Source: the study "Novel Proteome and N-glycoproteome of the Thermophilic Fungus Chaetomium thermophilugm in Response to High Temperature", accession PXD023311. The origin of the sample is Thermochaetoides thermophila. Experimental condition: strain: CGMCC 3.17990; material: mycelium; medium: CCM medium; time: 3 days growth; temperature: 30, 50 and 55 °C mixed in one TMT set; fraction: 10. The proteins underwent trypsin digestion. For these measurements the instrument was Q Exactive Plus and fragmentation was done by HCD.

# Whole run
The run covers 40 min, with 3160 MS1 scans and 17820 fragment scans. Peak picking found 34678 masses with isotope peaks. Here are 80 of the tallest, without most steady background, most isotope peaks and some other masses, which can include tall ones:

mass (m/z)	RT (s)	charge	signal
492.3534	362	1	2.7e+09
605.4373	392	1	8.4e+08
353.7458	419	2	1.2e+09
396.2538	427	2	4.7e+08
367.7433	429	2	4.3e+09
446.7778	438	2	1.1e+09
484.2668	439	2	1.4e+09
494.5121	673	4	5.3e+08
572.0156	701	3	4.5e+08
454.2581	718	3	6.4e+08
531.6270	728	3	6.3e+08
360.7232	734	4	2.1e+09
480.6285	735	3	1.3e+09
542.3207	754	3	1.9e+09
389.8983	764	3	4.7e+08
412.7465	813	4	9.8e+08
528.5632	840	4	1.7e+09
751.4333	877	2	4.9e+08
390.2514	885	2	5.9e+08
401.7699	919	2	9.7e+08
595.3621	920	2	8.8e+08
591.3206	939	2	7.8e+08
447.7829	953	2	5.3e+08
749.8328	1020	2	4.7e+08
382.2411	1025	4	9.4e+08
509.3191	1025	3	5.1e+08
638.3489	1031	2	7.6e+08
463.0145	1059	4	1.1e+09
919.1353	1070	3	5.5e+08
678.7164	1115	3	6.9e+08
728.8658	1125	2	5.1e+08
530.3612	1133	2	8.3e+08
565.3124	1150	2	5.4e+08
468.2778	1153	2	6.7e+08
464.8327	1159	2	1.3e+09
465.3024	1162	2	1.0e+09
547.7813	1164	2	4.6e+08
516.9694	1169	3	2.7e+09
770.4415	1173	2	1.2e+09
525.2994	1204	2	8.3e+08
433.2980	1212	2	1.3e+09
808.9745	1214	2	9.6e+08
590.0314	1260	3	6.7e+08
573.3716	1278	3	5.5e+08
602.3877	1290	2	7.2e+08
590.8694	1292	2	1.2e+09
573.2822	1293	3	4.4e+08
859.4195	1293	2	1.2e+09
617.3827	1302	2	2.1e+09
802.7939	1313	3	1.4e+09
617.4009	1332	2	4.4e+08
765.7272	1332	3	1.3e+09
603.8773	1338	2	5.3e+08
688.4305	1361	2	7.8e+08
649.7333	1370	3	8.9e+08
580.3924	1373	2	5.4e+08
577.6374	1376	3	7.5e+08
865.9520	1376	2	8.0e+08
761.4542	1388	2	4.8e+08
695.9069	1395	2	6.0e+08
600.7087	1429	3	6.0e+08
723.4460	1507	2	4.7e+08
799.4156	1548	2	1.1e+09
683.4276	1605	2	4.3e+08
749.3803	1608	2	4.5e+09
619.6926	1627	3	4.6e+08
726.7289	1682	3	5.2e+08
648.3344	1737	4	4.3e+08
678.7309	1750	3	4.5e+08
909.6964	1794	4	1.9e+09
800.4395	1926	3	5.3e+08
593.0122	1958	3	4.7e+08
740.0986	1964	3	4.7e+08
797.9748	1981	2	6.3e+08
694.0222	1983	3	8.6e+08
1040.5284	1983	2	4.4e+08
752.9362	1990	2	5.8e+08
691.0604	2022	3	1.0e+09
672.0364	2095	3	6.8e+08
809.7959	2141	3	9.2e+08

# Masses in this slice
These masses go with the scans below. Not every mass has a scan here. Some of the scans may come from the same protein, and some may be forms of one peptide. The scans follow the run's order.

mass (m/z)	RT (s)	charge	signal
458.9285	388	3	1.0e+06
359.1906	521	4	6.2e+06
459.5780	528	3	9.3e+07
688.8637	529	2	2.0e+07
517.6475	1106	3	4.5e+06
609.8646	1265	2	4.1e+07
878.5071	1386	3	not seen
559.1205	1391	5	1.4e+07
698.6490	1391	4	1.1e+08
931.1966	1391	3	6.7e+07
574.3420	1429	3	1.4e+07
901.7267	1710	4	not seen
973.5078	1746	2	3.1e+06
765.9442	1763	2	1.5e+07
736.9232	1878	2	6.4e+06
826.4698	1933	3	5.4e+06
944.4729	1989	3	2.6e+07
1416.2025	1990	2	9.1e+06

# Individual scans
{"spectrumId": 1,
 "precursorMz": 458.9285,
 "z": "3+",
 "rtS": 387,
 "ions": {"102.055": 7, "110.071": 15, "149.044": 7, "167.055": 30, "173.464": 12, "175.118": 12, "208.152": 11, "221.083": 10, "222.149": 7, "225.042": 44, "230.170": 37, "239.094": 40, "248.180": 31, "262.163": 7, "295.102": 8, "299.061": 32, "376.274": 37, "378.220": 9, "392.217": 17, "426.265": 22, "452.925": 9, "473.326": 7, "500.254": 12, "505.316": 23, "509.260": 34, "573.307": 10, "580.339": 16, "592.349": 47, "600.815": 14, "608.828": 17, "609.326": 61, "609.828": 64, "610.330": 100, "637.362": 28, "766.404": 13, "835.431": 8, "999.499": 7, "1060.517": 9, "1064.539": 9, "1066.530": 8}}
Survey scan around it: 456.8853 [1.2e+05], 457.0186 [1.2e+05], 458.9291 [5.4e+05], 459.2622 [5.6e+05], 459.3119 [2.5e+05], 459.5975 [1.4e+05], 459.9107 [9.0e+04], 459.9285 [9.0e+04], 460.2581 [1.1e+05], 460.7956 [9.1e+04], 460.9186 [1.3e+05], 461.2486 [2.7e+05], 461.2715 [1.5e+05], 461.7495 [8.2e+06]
Explained peaks:
* 376.27 = y1 +K[+229.1629]
* 505.32 = y2 +E
* 592.35 = y3 +S
* 835.43 = y6 +GGE
* 222.15 = b2++ +[+229.1629]-RG
* 392.22 = b6++
* 999.50 = b8 +SE
* 500.25 = b8++
* 426.27 = b2-NH3
* 262.16 = b3-NH3++
* 580.34 = b4-NH3
* 637.36 = b5-NH3
* 766.40 = b6-NH3
* 452.93 = parent-H2O+++
* 102.06 = immonium E
* 230.17 = tag ion
Leading candidate: [+229.1629]-RGPGGESEK[+229.1629]
P(correct): 99%
Other possibilities: -

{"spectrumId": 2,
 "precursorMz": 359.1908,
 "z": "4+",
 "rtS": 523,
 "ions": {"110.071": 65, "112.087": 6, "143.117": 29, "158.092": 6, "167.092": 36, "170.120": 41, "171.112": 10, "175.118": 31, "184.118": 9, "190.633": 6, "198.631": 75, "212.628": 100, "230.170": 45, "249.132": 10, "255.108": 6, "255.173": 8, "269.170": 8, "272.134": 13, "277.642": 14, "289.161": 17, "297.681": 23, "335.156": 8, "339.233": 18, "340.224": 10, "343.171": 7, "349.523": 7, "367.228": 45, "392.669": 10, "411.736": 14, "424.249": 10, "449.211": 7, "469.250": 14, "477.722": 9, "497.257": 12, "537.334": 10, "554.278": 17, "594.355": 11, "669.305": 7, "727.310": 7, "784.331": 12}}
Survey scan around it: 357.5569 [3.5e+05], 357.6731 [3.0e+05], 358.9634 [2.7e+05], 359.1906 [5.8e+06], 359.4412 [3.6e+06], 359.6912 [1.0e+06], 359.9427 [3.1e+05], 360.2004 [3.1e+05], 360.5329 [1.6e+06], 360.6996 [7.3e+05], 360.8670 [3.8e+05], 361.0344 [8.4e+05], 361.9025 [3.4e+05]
Explained peaks:
* 175.12 = y1 +R
* 289.16 = y2 +N
* 554.28 = y4 +H[+57.0215]A
* 277.64 = y4++
* 669.31 = y5 +D
* 335.16 = y5++
* 784.33 = y6 +D
* 392.67 = y6++
* 449.21 = y7++ +L
* 477.72 = y8++ +G
* 367.23 = b1 +[+229.1629]-H
* 184.12 = b1++
* 537.33 = b3 +LG
* 269.17 = b3++
* 158.09 = y1-NH3
* 272.13 = y2-NH3
* 343.17 = y3-NH3
* 339.23 = a1
* 110.07 = immonium H
* 112.09 = immonium R-NH3
* 230.17 = tag ion
Leading candidate: [+229.1629]-HLGLDDH[+57.0215]ANR
P(correct): 55%
Other possibilities: [+229.1629]-HLGLDD[+57.0215]HANR 15%
Too few site-determining ions to place the modification firmly.

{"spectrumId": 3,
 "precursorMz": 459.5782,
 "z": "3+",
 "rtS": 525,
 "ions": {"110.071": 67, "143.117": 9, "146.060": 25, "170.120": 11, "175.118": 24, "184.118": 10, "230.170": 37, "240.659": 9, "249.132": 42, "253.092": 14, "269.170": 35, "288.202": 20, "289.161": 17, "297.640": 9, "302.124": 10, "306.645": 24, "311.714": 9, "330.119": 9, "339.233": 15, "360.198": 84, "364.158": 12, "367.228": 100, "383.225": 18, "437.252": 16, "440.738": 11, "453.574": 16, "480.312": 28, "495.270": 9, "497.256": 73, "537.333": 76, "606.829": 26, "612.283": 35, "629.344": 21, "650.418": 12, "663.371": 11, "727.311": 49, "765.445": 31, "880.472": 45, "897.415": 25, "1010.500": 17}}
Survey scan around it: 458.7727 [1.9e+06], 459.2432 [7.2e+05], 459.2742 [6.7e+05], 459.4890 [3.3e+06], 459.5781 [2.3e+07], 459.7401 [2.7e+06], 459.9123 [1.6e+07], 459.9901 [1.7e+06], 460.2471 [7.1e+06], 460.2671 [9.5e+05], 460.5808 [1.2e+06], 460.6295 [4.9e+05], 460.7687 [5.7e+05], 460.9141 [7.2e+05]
Explained peaks:
* 175.12 = y1 +R
* 289.16 = y2 +N
* 360.20 = y3 +A
* 497.26 = y4 +H
* 249.13 = y4++
* 612.28 = y5 +D
* 306.65 = y5++
* 727.31 = y6 +D
* 364.16 = y6++
* 897.42 = y8 +GL
* 1010.50 = y9 +L
* 367.23 = b1 +[+229.1629]-H
* 184.12 = b1++
* 480.31 = b2 +L
* 240.66 = b2++
* 537.33 = b3 +G
* 269.17 = b3++
* 650.42 = b4 +L
* 765.45 = b5 +D
* 383.23 = b5++
* 880.47 = b6 +D
* 440.74 = b6++
* 297.64 = y5-H2O++
* 339.23 = a1
* 453.57 = parent-H2O+++
* 253.09 = internal DH
* 110.07 = immonium H
* 230.17 = tag ion
Leading candidate: [+229.1629]-HLGLDDHANR
P(correct): 99%
Other possibilities: -

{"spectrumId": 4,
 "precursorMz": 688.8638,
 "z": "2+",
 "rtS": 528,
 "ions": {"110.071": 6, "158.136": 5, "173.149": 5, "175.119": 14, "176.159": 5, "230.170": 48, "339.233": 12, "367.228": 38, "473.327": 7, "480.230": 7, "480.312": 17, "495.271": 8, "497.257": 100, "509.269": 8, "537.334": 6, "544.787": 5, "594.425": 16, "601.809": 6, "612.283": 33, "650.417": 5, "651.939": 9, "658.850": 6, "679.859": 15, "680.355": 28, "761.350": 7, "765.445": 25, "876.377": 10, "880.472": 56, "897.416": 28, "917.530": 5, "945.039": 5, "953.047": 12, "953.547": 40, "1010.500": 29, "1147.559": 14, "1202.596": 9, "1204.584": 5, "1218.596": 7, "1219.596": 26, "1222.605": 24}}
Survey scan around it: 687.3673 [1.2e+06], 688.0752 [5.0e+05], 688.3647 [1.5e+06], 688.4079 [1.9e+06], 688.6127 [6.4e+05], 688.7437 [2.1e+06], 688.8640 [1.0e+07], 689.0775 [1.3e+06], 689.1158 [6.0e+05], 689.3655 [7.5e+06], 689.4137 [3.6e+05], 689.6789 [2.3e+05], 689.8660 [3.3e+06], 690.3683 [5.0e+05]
Same neutral mass as scan 3, in a different charge state and at about the same time. Shared peaks include scan 3's b4, b5, b6, y1, y4, y5, y8 and y9.
Explained peaks:
* 175.12 = y1 +R
* 497.26 = y4 +HAN
* 612.28 = y5 +D
* 897.42 = y8 +GLD
* 1010.50 = y9 +L
* 367.23 = b1 +[+229.1629]-H
* 480.31 = b2 +L
* 537.33 = b3 +G
* 650.42 = b4 +L
* 765.45 = b5 +D
* 880.47 = b6 +D
* 509.27 = b7++ +H
* 544.79 = b8++ +A
* 601.81 = b9++ +N
* 480.23 = y4-NH3
* 339.23 = a1
* 679.86 = parent-H2O++
* 680.36 = parent-NH3++
* 110.07 = immonium H
* 230.17 = tag ion
Leading candidate: [+229.1629]-HLGLDDHANR
P(correct): 99%
Other possibilities: -

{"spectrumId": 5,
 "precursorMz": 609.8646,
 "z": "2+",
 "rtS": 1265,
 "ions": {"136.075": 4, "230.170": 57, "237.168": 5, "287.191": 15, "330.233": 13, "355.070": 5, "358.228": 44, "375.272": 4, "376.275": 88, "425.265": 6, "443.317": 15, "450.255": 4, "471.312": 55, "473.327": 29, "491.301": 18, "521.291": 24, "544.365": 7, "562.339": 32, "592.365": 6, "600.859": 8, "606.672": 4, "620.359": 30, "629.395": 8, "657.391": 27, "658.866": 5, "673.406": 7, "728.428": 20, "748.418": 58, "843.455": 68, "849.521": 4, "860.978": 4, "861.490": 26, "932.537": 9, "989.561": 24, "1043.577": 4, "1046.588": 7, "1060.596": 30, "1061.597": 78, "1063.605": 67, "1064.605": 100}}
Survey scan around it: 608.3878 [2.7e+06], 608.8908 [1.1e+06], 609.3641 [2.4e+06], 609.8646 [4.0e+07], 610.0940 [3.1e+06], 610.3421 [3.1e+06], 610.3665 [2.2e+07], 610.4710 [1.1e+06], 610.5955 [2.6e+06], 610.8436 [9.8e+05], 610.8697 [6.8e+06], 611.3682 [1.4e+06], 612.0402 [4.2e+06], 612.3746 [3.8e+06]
Explained peaks:
* 376.28 = y1 +K[+229.1629]
* 491.30 = y2 +D
* 562.34 = y3 +A
* 748.42 = y4 +W
* 932.54 = y6 +AI
* 287.19 = b1 +[+229.1629]-G
* 358.23 = b2 +A
* 471.31 = b3 +I
* 657.39 = b4 +W
* 728.43 = b5 +A
* 843.46 = b6 +D
* 330.23 = a2
* 443.32 = a3
* 629.40 = a4
* 600.86 = parent-H2O++
* 230.17 = tag ion
Leading candidate: [+229.1629]-GAIWADK[+229.1629]
P(correct): 99%
Other possibilities: -

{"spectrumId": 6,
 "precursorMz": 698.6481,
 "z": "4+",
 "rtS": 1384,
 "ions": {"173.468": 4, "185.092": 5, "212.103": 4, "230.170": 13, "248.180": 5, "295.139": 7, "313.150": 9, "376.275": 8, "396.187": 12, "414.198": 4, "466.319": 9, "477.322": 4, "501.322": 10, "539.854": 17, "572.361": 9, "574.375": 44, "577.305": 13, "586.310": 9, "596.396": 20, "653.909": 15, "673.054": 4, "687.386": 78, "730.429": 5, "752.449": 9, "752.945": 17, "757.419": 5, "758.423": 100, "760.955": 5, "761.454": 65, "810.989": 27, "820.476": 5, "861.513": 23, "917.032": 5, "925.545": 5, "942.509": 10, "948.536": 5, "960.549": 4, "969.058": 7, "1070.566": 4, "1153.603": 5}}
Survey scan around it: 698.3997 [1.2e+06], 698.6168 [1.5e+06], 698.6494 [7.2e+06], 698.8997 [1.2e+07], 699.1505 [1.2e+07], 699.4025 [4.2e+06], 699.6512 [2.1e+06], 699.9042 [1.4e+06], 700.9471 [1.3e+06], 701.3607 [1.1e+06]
Explained peaks:
* 376.28 = y1 +K[+229.1629]
* 477.32 = y2 +T
* 574.38 = y3 +P
* 466.32 = y4++ +K[+229.1629]
* 539.85 = y5++ +F
* 596.40 = y6++ +I
* 653.91 = y7++ +D
* 761.45 = y9++ +QS
* 810.99 = y10++ +V
* 861.51 = y11++ +T
* 925.55 = y12++ +Q
* 969.06 = y13++ +S
* 501.32 = b3 +[+229.1629]-ASI
* 572.36 = b4 +A
* 687.39 = b5 +D
* 758.42 = b6 +A
* 942.51 = b8 +PS
* 1070.57 = b9 +Q
* 752.45 = y9-H2O++
* 752.95 = y9-NH3++
* 917.03 = y12-NH3++
* 960.55 = y13-NH3++
* 1153.60 = b10-H2O
* 730.43 = a6
* 185.09 = internal PS
* 295.14 = internal PSQ-H2O
* 313.15 = internal PSQ
* 414.20 = internal PSQT
* 230.17 = tag ion
Leading candidate: [+229.1629]-ASIADAPSQTVQSDIFK[+229.1629]PTK[+229.1629]
P(correct): 99%
Other possibilities: -

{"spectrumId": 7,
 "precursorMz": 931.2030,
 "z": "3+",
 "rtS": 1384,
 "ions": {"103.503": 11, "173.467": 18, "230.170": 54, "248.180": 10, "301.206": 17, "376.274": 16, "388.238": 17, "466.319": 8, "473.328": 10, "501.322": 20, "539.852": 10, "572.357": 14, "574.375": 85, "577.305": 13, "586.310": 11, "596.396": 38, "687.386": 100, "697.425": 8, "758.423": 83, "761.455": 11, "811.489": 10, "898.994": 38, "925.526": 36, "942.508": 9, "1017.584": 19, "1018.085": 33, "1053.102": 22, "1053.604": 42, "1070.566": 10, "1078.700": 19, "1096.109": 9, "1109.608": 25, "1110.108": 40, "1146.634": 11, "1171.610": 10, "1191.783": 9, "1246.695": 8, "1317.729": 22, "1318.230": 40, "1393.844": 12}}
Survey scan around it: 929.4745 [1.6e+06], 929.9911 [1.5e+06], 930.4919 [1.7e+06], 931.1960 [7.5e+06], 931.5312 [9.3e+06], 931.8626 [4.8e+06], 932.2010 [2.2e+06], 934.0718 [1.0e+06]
The same neutral mass as scan 6, at another charge and at about the same time. The peaks in common include scan 6's b8, b9, y1, y3, y4++, y5++, y6++ and y9++.
Explained peaks:
* 376.27 = y1 +K[+229.1629]
* 574.38 = y3 +PT
* 466.32 = y4++ +K[+229.1629]
* 1078.70 = y5 +F
* 539.85 = y5++
* 1191.78 = y6 +I
* 596.40 = y6++
* 1393.84 = y8 +SD
* 697.43 = y8++
* 761.46 = y9++ +Q
* 1017.58 = y14++
* 1053.10 = y15++ +A
* 301.21 = b1 +[+229.1629]-A
* 388.24 = b2 +S
* 501.32 = b3 +I
* 572.36 = b4 +A
* 687.39 = b5 +D
* 758.42 = b6 +A
* 942.51 = b8 +PS
* 1070.57 = b9 +Q
* 1171.61 = b10 +T
* 1109.61 = b17++
* 473.33 = a3
* 230.17 = tag ion
* 1018.09 = y14++ isotope
* 1053.60 = y15++ isotope
* 1110.11 = b17++ isotope
Leading candidate: [+229.1629]-ASIADAPSQTVQSDIFK[+229.1629]PTK[+229.1629]
P(correct): 90%
Other possibilities: -

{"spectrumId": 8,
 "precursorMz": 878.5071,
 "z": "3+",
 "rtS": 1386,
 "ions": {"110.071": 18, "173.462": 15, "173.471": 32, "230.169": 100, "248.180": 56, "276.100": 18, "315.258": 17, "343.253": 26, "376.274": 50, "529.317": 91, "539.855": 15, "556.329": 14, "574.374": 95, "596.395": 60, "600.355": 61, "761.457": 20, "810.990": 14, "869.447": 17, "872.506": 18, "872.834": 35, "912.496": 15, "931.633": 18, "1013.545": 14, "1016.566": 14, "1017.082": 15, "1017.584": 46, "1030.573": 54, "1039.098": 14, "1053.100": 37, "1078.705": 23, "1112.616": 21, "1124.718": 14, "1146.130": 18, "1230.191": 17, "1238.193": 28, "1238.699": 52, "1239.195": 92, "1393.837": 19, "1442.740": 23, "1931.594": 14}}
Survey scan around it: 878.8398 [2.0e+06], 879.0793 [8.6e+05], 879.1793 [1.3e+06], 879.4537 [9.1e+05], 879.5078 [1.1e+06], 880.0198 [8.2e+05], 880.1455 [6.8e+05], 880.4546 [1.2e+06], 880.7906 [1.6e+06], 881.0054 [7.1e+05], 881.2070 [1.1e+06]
Against scan 6, the neutral mass is about 158.06 Da lighter. Recurring here: scan 6's y1, y3, y5++, y6++, y9++ and y10++. Moved by the same mass: that scan's b3 to 343.25 (b1 here), b5 to 529.32 (b3 here), b6 to 600.36 (b4 here), b9 to 912.50 (b7 here).
Explained peaks:
* 376.27 = y1 +K[+229.1629]
* 574.37 = y3 +PT
* 931.63 = y4 +K[+229.1629]
* 1078.71 = y5 +F
* 539.86 = y5++
* 596.40 = y6++ +I
* 1393.84 = y8 +SD
* 761.46 = y9++ +Q
* 810.99 = y10++ +V
* 1017.58 = y14++
* 1053.10 = y15++ +A
* 1146.13 = y17++ +AD
* 343.25 = b1 +[+229.1629]-I
* 529.32 = b3 +AD
* 600.36 = b4 +A
* 912.50 = b7 +PSQ
* 1013.55 = b8 +T
* 1112.62 = b9 +V
* 1442.74 = b12 +QSD
* 1030.57 = b15++ +IFK[+229.1629]
* 315.26 = a1
* 872.51 = parent-H2O+++
* 872.83 = parent-NH3+++
* 230.17 = tag ion
Leading candidate: [+229.1629]-IADAPSQTVQSDIFK[+229.1629]PTK[+229.1629]
P(correct): 99%
Other possibilities: -

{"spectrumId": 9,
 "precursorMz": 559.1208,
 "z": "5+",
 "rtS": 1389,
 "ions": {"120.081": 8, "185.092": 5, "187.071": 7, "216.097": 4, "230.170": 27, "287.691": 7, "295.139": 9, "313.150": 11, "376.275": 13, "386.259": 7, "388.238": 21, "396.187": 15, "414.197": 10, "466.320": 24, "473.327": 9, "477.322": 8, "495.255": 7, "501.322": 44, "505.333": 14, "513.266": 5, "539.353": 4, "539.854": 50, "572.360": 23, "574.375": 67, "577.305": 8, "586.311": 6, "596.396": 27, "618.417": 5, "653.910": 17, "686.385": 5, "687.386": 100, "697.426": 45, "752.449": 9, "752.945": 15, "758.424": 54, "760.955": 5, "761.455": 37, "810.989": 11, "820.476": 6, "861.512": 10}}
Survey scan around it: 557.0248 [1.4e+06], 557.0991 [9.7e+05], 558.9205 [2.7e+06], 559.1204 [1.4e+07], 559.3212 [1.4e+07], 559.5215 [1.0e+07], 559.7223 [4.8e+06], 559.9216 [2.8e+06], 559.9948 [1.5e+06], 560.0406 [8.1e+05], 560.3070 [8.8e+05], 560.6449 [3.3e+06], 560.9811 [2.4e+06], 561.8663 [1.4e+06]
The same neutral mass as scan 6, in a different charge state and at about the same time. Recurring here: scan 6's y3, y4++, y5++, y6++, y7++, y9++, y10++ and y11++.
Explained peaks:
* 376.28 = y1 +K[+229.1629]
* 477.32 = y2 +T
* 574.38 = y3 +P
* 287.69 = y3++
* 466.32 = y4++ +K[+229.1629]
* 539.85 = y5++ +F
* 596.40 = y6++ +I
* 653.91 = y7++ +D
* 697.43 = y8++ +S
* 761.46 = y9++ +Q
* 810.99 = y10++ +V
* 861.51 = y11++ +T
* 388.24 = b2 +[+229.1629]-AS
* 501.32 = b3 +I
* 572.36 = b4 +A
* 687.39 = b5 +D
* 758.42 = b6 +A
* 752.45 = y9-H2O++
* 752.95 = y9-NH3++
* 473.33 = a3
* 185.09 = internal PS
* 187.07 = internal AD
* 216.10 = internal SQ
* 295.14 = internal PSQ-H2O
* 313.15 = internal PSQ
* 414.20 = internal PSQT
* 505.33 = internal FK[+229.1629]
* 513.27 = internal PSQTV
* 618.42 = internal IFK[+229.1629]
* 120.08 = immonium F
* 230.17 = tag ion
Leading candidate: [+229.1629]-ASIADAPSQTVQSDIFK[+229.1629]PTK[+229.1629]
P(correct): 99%
Other possibilities: -

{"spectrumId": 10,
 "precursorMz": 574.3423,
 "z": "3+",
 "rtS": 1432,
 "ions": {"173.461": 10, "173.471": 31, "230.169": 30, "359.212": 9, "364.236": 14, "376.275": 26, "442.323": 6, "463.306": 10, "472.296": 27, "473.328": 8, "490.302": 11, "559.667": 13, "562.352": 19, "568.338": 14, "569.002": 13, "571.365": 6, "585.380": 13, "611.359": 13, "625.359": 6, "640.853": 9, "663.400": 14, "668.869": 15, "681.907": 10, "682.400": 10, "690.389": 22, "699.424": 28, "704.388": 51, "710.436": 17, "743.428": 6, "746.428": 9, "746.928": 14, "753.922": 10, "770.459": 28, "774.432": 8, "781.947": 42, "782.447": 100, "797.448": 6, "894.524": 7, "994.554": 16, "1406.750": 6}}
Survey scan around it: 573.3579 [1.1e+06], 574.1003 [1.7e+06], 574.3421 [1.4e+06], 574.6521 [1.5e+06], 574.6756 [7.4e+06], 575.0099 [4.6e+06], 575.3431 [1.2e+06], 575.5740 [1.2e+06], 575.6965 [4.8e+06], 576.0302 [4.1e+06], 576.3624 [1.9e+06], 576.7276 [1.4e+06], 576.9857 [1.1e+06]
Explained peaks:
* 376.28 = y1 +K[+229.1629]
* 562.35 = y2 +W
* 663.40 = y3 +T
* 994.55 = y6 +PSF
* 625.36 = y8++ +VR
* 681.91 = y9++ +I
* 359.21 = b1 +[+229.1629]-E
* 472.30 = b2 +I
* 571.37 = b3 +V
* 364.24 = b4++ +R
* 710.44 = b4-NH3
* 894.52 = b6-NH3
* 568.34 = parent-H2O+++
* 230.17 = tag ion
Leading candidate: [+229.1629]-EIVRPSFTWK[+229.1629]
P(correct): 99%
Other possibilities: -

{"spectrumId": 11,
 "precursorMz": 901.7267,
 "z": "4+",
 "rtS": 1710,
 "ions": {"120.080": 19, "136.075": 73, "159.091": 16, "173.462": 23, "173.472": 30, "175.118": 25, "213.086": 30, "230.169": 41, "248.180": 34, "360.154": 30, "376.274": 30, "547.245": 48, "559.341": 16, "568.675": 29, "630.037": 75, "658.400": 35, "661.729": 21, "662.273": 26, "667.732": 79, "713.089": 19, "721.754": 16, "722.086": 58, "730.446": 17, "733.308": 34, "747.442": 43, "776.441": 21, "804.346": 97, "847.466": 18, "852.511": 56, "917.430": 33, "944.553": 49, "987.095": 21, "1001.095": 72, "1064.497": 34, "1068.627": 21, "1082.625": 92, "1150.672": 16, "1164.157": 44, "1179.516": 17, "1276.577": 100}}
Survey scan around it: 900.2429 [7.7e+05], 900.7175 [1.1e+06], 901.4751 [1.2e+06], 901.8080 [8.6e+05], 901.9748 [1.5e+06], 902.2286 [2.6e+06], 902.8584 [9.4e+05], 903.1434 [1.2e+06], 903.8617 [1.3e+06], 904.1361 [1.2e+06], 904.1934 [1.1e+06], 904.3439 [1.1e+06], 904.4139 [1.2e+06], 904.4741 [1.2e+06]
Explained peaks:
* 175.12 = y1 +R
* 547.25 = y4 +QED
* 662.27 = y5 +N[+0.9840]
* 733.31 = y6 +A
* 804.35 = y7 +A
* 917.43 = y8 +I
* 1064.50 = y9 +F
* 1179.52 = y10 +D
* 1276.58 = y11 +P
* 747.44 = b7++
* 852.51 = b9++ +PL
* 568.68 = b9+++
* 944.55 = b11++ +PS
* 630.04 = b11+++
* 1001.10 = b12++ +I
* 667.73 = b12+++
* 1082.63 = b13++ +Y
* 722.09 = b13+++
* 1164.16 = b14++ +Y
* 776.44 = b14+++
* 213.09 = internal PD
* 360.15 = internal PDF
* 120.08 = immonium F
* 136.08 = immonium Y
* 230.17 = tag ion
Leading candidate: [+229.1629]-K[+229.1629]EMASMK[+229.1629]PLPSIYYPDFIAAN[+0.9840]QEDR with an M+1 precursor
P(correct): 70%
Other possibilities: -

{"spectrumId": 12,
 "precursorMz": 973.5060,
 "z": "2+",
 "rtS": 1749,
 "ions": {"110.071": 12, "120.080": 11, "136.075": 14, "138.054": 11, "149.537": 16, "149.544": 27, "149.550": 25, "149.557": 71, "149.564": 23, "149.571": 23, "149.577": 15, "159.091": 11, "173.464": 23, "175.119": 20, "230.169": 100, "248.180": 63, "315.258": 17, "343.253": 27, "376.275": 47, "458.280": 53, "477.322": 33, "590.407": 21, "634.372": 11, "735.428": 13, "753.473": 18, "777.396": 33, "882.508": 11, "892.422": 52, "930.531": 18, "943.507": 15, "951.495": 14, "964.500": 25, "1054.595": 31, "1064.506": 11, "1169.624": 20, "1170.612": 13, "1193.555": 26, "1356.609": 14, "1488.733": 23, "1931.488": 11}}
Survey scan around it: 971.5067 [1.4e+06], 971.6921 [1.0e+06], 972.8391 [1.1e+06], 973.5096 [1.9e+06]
Explained peaks:
* 376.28 = y1 +K[+229.1629]
* 477.32 = y2 +T
* 590.41 = y3 +L
* 753.47 = y4 +Y
* 882.51 = y5 +E
* 1054.60 = y7 +TA
* 1169.62 = y8 +D
* 1488.73 = y11 +GFD
* 343.25 = b1 +[+229.1629]-I
* 458.28 = b2 +D
* 777.40 = b5 +GFD
* 892.42 = b6 +D
* 1064.51 = b8 +TA
* 1193.56 = b9 +E
* 1356.61 = b10 +Y
* 315.26 = a1
* 964.50 = parent-H2O++
* 120.08 = immonium F
* 136.08 = immonium Y
* 230.17 = tag ion
Leading candidate: [+229.1629]-IDGFDDTAEYLTK[+229.1629]
P(correct): 99%
Other possibilities: -

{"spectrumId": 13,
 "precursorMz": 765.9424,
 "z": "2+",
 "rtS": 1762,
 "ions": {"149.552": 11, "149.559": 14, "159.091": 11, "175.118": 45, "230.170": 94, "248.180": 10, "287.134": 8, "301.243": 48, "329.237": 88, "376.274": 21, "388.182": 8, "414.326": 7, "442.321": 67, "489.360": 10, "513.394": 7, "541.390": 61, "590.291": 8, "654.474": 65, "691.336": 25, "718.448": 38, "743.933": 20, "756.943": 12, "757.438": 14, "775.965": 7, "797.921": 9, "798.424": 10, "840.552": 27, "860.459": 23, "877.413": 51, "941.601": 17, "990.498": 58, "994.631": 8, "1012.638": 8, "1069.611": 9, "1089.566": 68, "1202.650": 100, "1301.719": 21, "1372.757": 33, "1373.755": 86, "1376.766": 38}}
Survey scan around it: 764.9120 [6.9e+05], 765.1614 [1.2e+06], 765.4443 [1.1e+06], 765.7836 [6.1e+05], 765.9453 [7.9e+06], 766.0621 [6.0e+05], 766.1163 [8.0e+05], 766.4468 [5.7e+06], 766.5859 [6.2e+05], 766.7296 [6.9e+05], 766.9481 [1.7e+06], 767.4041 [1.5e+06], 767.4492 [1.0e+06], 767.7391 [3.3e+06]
Explained peaks:
* 175.12 = y1 +R
* 590.29 = y5
* 691.34 = y6 +T
* 877.41 = y7 +W
* 990.50 = y8 +L
* 1089.57 = y9 +V
* 1202.65 = y10 +I
* 329.24 = b1 +[+229.1629]-V
* 442.32 = b2 +I
* 541.39 = b3 +V
* 654.47 = b4 +L
* 840.55 = b5 +W
* 941.60 = b6 +T
* 1012.64 = b7 +A
* 287.13 = y2-NH3
* 388.18 = y3-NH3
* 994.63 = b7-H2O
* 301.24 = a1
* 414.33 = a2
* 513.39 = a3
* 756.94 = parent-H2O++
* 757.44 = parent-NH3++
* 159.09 = immonium W
* 230.17 = tag ion
Leading candidate: [+229.1629]-VIVLWTANTER
P(correct): 99%
Other possibilities: -

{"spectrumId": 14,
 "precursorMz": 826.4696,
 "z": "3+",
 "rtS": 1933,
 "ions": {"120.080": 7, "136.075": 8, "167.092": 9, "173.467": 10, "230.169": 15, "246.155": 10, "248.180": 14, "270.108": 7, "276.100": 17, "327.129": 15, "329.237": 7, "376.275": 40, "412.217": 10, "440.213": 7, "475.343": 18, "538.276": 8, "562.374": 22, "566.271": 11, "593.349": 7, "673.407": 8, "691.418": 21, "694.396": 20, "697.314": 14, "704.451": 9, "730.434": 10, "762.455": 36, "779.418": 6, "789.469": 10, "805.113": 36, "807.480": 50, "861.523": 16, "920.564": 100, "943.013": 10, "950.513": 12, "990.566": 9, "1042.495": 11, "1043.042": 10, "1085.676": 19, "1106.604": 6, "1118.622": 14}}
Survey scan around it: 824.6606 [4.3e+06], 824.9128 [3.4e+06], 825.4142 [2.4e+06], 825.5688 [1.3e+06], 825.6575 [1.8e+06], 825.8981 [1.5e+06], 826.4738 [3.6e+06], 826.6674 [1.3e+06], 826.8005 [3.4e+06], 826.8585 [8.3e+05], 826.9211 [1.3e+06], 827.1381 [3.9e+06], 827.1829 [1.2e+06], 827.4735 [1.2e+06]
Explained peaks:
* 376.28 = y1 +K[+229.1629]
* 475.34 = y2 +V
* 562.37 = y3 +S
* 691.42 = y4 +E
* 762.46 = y5 +A
* 861.52 = y6 +V
* 990.57 = y7 +E
* 1118.62 = y9 +GA
* 779.42 = y14++
* 593.35 = b3 +[+229.1629]-YTV
* 694.40 = b4 +T
* 807.48 = b5 +L
* 920.56 = b6 +I
* 673.41 = y4-H2O
* 789.47 = b5-H2O
* 270.11 = internal PGD
* 327.13 = internal PGDG
* 440.21 = internal PGDGI
* 136.08 = immonium Y
* 230.17 = tag ion
Leading candidate: [+229.1629]-YTVTLIPGDGIGAEVAESVK[+229.1629]
P(correct): 99%
Other possibilities: -

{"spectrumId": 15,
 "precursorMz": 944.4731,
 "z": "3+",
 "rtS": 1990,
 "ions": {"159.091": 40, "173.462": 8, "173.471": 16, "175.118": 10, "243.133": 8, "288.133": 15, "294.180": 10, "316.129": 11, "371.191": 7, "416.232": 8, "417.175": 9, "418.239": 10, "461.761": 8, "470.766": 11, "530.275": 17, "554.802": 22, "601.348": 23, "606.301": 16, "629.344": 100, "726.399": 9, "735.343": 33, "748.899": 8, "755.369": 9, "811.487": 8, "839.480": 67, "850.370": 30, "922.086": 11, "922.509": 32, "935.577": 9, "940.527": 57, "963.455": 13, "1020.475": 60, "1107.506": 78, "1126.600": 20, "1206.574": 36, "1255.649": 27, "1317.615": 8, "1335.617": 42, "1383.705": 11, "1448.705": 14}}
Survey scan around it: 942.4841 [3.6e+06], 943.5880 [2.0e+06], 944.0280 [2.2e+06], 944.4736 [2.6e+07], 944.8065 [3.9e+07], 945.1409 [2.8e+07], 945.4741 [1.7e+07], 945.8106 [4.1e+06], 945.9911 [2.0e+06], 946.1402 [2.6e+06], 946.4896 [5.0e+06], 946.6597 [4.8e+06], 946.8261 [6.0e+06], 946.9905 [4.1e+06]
Explained peaks:
* 175.12 = y1 +R
* 418.24 = y4 +TAA
* 606.30 = y6 +GM
* 735.34 = y7 +E
* 850.37 = y8 +D
* 963.46 = y9 +L
* 1020.48 = y10 +G
* 1107.51 = y11 +S
* 1206.57 = y12 +V
* 1335.62 = y13 +E
* 1448.71 = y14 +I
* 416.23 = b2 +[+229.1629]-AD
* 530.28 = b3 +N
* 629.34 = b4 +V
* 726.40 = b5 +P
* 839.48 = b6 +I
* 940.53 = b7 +T
* 1126.60 = b8 +W
* 1255.65 = b9 +E
* 1383.71 = b10 +Q
* 417.18 = y8-NH3++
* 1317.62 = y13-H2O
* 922.51 = b7-H2O
* 601.35 = a4
* 811.49 = a6
* 243.13 = internal IE
* 288.13 = internal TW
* 316.13 = internal WE
* 371.19 = internal EQI
* 755.37 = internal PITWEQ
* 159.09 = immonium W
Leading candidate: [+229.1629]-ADNVPITWEQIEVSGLDEGMTAAR
P(correct): 99%
Other possibilities: -

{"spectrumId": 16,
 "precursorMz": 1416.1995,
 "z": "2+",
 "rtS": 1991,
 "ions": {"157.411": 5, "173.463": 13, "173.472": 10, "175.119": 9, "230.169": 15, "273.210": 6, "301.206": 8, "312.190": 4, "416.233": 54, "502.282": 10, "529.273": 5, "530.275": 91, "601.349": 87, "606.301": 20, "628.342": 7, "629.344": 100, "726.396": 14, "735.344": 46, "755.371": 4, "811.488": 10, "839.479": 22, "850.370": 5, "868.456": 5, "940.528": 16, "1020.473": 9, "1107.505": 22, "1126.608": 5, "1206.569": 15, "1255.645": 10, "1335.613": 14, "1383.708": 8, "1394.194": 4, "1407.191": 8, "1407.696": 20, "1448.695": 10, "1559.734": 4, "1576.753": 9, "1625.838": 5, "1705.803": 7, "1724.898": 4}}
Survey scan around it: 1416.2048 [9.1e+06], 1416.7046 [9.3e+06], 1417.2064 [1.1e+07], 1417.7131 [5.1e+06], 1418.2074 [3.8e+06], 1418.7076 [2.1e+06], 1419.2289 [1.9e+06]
The same neutral mass as scan 15, at another charge and at about the same time. The peaks in common include that scan's y6, y7, y8, y10, y11, y12, y13 and y14.
Explained peaks:
* 175.12 = y1 +R
* 606.30 = y6
* 735.34 = y7 +E
* 850.37 = y8 +D
* 1020.47 = y10 +GL
* 1107.51 = y11 +S
* 1206.57 = y12 +V
* 1335.61 = y13 +E
* 1448.70 = y14 +I
* 1576.75 = y15 +Q
* 1705.80 = y16 +E
* 301.21 = b1 +[+229.1629]-A
* 416.23 = b2 +D
* 530.28 = b3 +N
* 629.34 = b4 +V
* 726.40 = b5 +P
* 839.48 = b6 +I
* 940.53 = b7 +T
* 1126.61 = b8 +W
* 1255.65 = b9 +E
* 1383.71 = b10 +Q
* 1625.84 = b12 +IE
* 1724.90 = b13 +V
* 1559.73 = y15-NH3
* 273.21 = a1
* 502.28 = a3
* 601.35 = a4
* 811.49 = a6
* 1407.19 = parent-H2O++
* 1407.70 = parent-NH3++
* 312.19 = internal PIT
* 755.37 = internal PITWEQ
* 230.17 = tag ion
Leading candidate: [+229.1629]-ADNVPITWEQIEVSGLDEGMTAAR
P(correct): 99%
Other possibilities: -

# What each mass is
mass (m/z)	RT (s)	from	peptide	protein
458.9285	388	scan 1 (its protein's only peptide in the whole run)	[+229.1629]-RGPGGESEK[+229.1629]	Uncharacterized protein (G0RYH6) (rests on one peptide)
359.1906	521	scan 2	[+229.1629]-HLGLDDH[+57.0215]ANR (uncertain)	Isocitrate dehydrogenase [NAD] subunit 1, mitochondrial (G0SC38), if the peptide is right
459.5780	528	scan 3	[+229.1629]-HLGLDDHANR	Isocitrate dehydrogenase [NAD] subunit 1, mitochondrial (G0SC38)
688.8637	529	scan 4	[+229.1629]-HLGLDDHANR	Isocitrate dehydrogenase [NAD] subunit 1, mitochondrial (G0SC38)
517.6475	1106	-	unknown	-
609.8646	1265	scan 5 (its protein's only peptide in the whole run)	[+229.1629]-GAIWADK[+229.1629]	L-type lectin-like domain-containing protein (G0S5M0) (rests on one peptide)
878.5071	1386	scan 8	[+229.1629]-IADAPSQTVQSDIFK[+229.1629]PTK[+229.1629]	Isocitrate dehydrogenase [NAD] subunit 1, mitochondrial (G0SC38)
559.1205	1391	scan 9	[+229.1629]-ASIADAPSQTVQSDIFK[+229.1629]PTK[+229.1629]	Isocitrate dehydrogenase [NAD] subunit 1, mitochondrial (G0SC38)
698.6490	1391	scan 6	[+229.1629]-ASIADAPSQTVQSDIFK[+229.1629]PTK[+229.1629]	Isocitrate dehydrogenase [NAD] subunit 1, mitochondrial (G0SC38)
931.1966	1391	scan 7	[+229.1629]-ASIADAPSQTVQSDIFK[+229.1629]PTK[+229.1629]	Isocitrate dehydrogenase [NAD] subunit 1, mitochondrial (G0SC38)
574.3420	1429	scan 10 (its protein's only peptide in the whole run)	[+229.1629]-EIVRPSFTWK[+229.1629]	RmlD-like substrate binding domain-containing protein (G0SAU5) (rests on one peptide)
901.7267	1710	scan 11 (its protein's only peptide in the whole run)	[+229.1629]-K[+229.1629]EMASMK[+229.1629]PLPSIYYPDFIAAN[+0.9840]QEDR with an M+1 precursor (uncertain)	inositol-3-phosphate synthase (G0SDP4), if the peptide is right (rests on one peptide)
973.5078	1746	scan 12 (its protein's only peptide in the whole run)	[+229.1629]-IDGFDDTAEYLTK[+229.1629]	Vacuolar protein sorting-associated protein 54 (G0S7R6) (rests on one peptide)
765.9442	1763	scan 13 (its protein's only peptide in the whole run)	[+229.1629]-VIVLWTANTER	inositol-3-phosphate synthase (G0SDP4) (rests on one peptide)
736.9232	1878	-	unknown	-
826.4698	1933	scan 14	[+229.1629]-YTVTLIPGDGIGAEVAESVK[+229.1629]	Isocitrate dehydrogenase [NAD] subunit 1, mitochondrial (G0SC38)
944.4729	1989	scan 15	[+229.1629]-ADNVPITWEQIEVSGLDEGMTAAR	Isocitrate dehydrogenase [NAD] subunit 1, mitochondrial (G0SC38)
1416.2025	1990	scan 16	[+229.1629]-ADNVPITWEQIEVSGLDEGMTAAR	Isocitrate dehydrogenase [NAD] subunit 1, mitochondrial (G0SC38)

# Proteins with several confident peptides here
- Scans 3, 4, 6, 7, 8, 9, 14, 15 and 16: 5 peptides of Isocitrate dehydrogenase [NAD] subunit 1, mitochondrial (CTHT_0055800, G0SC38, Chaetomium thermophilum). These scans cover residues 31-50, 55-74, 79-102 and 344-353 of its 393 residues. Scan 2 may belong here too.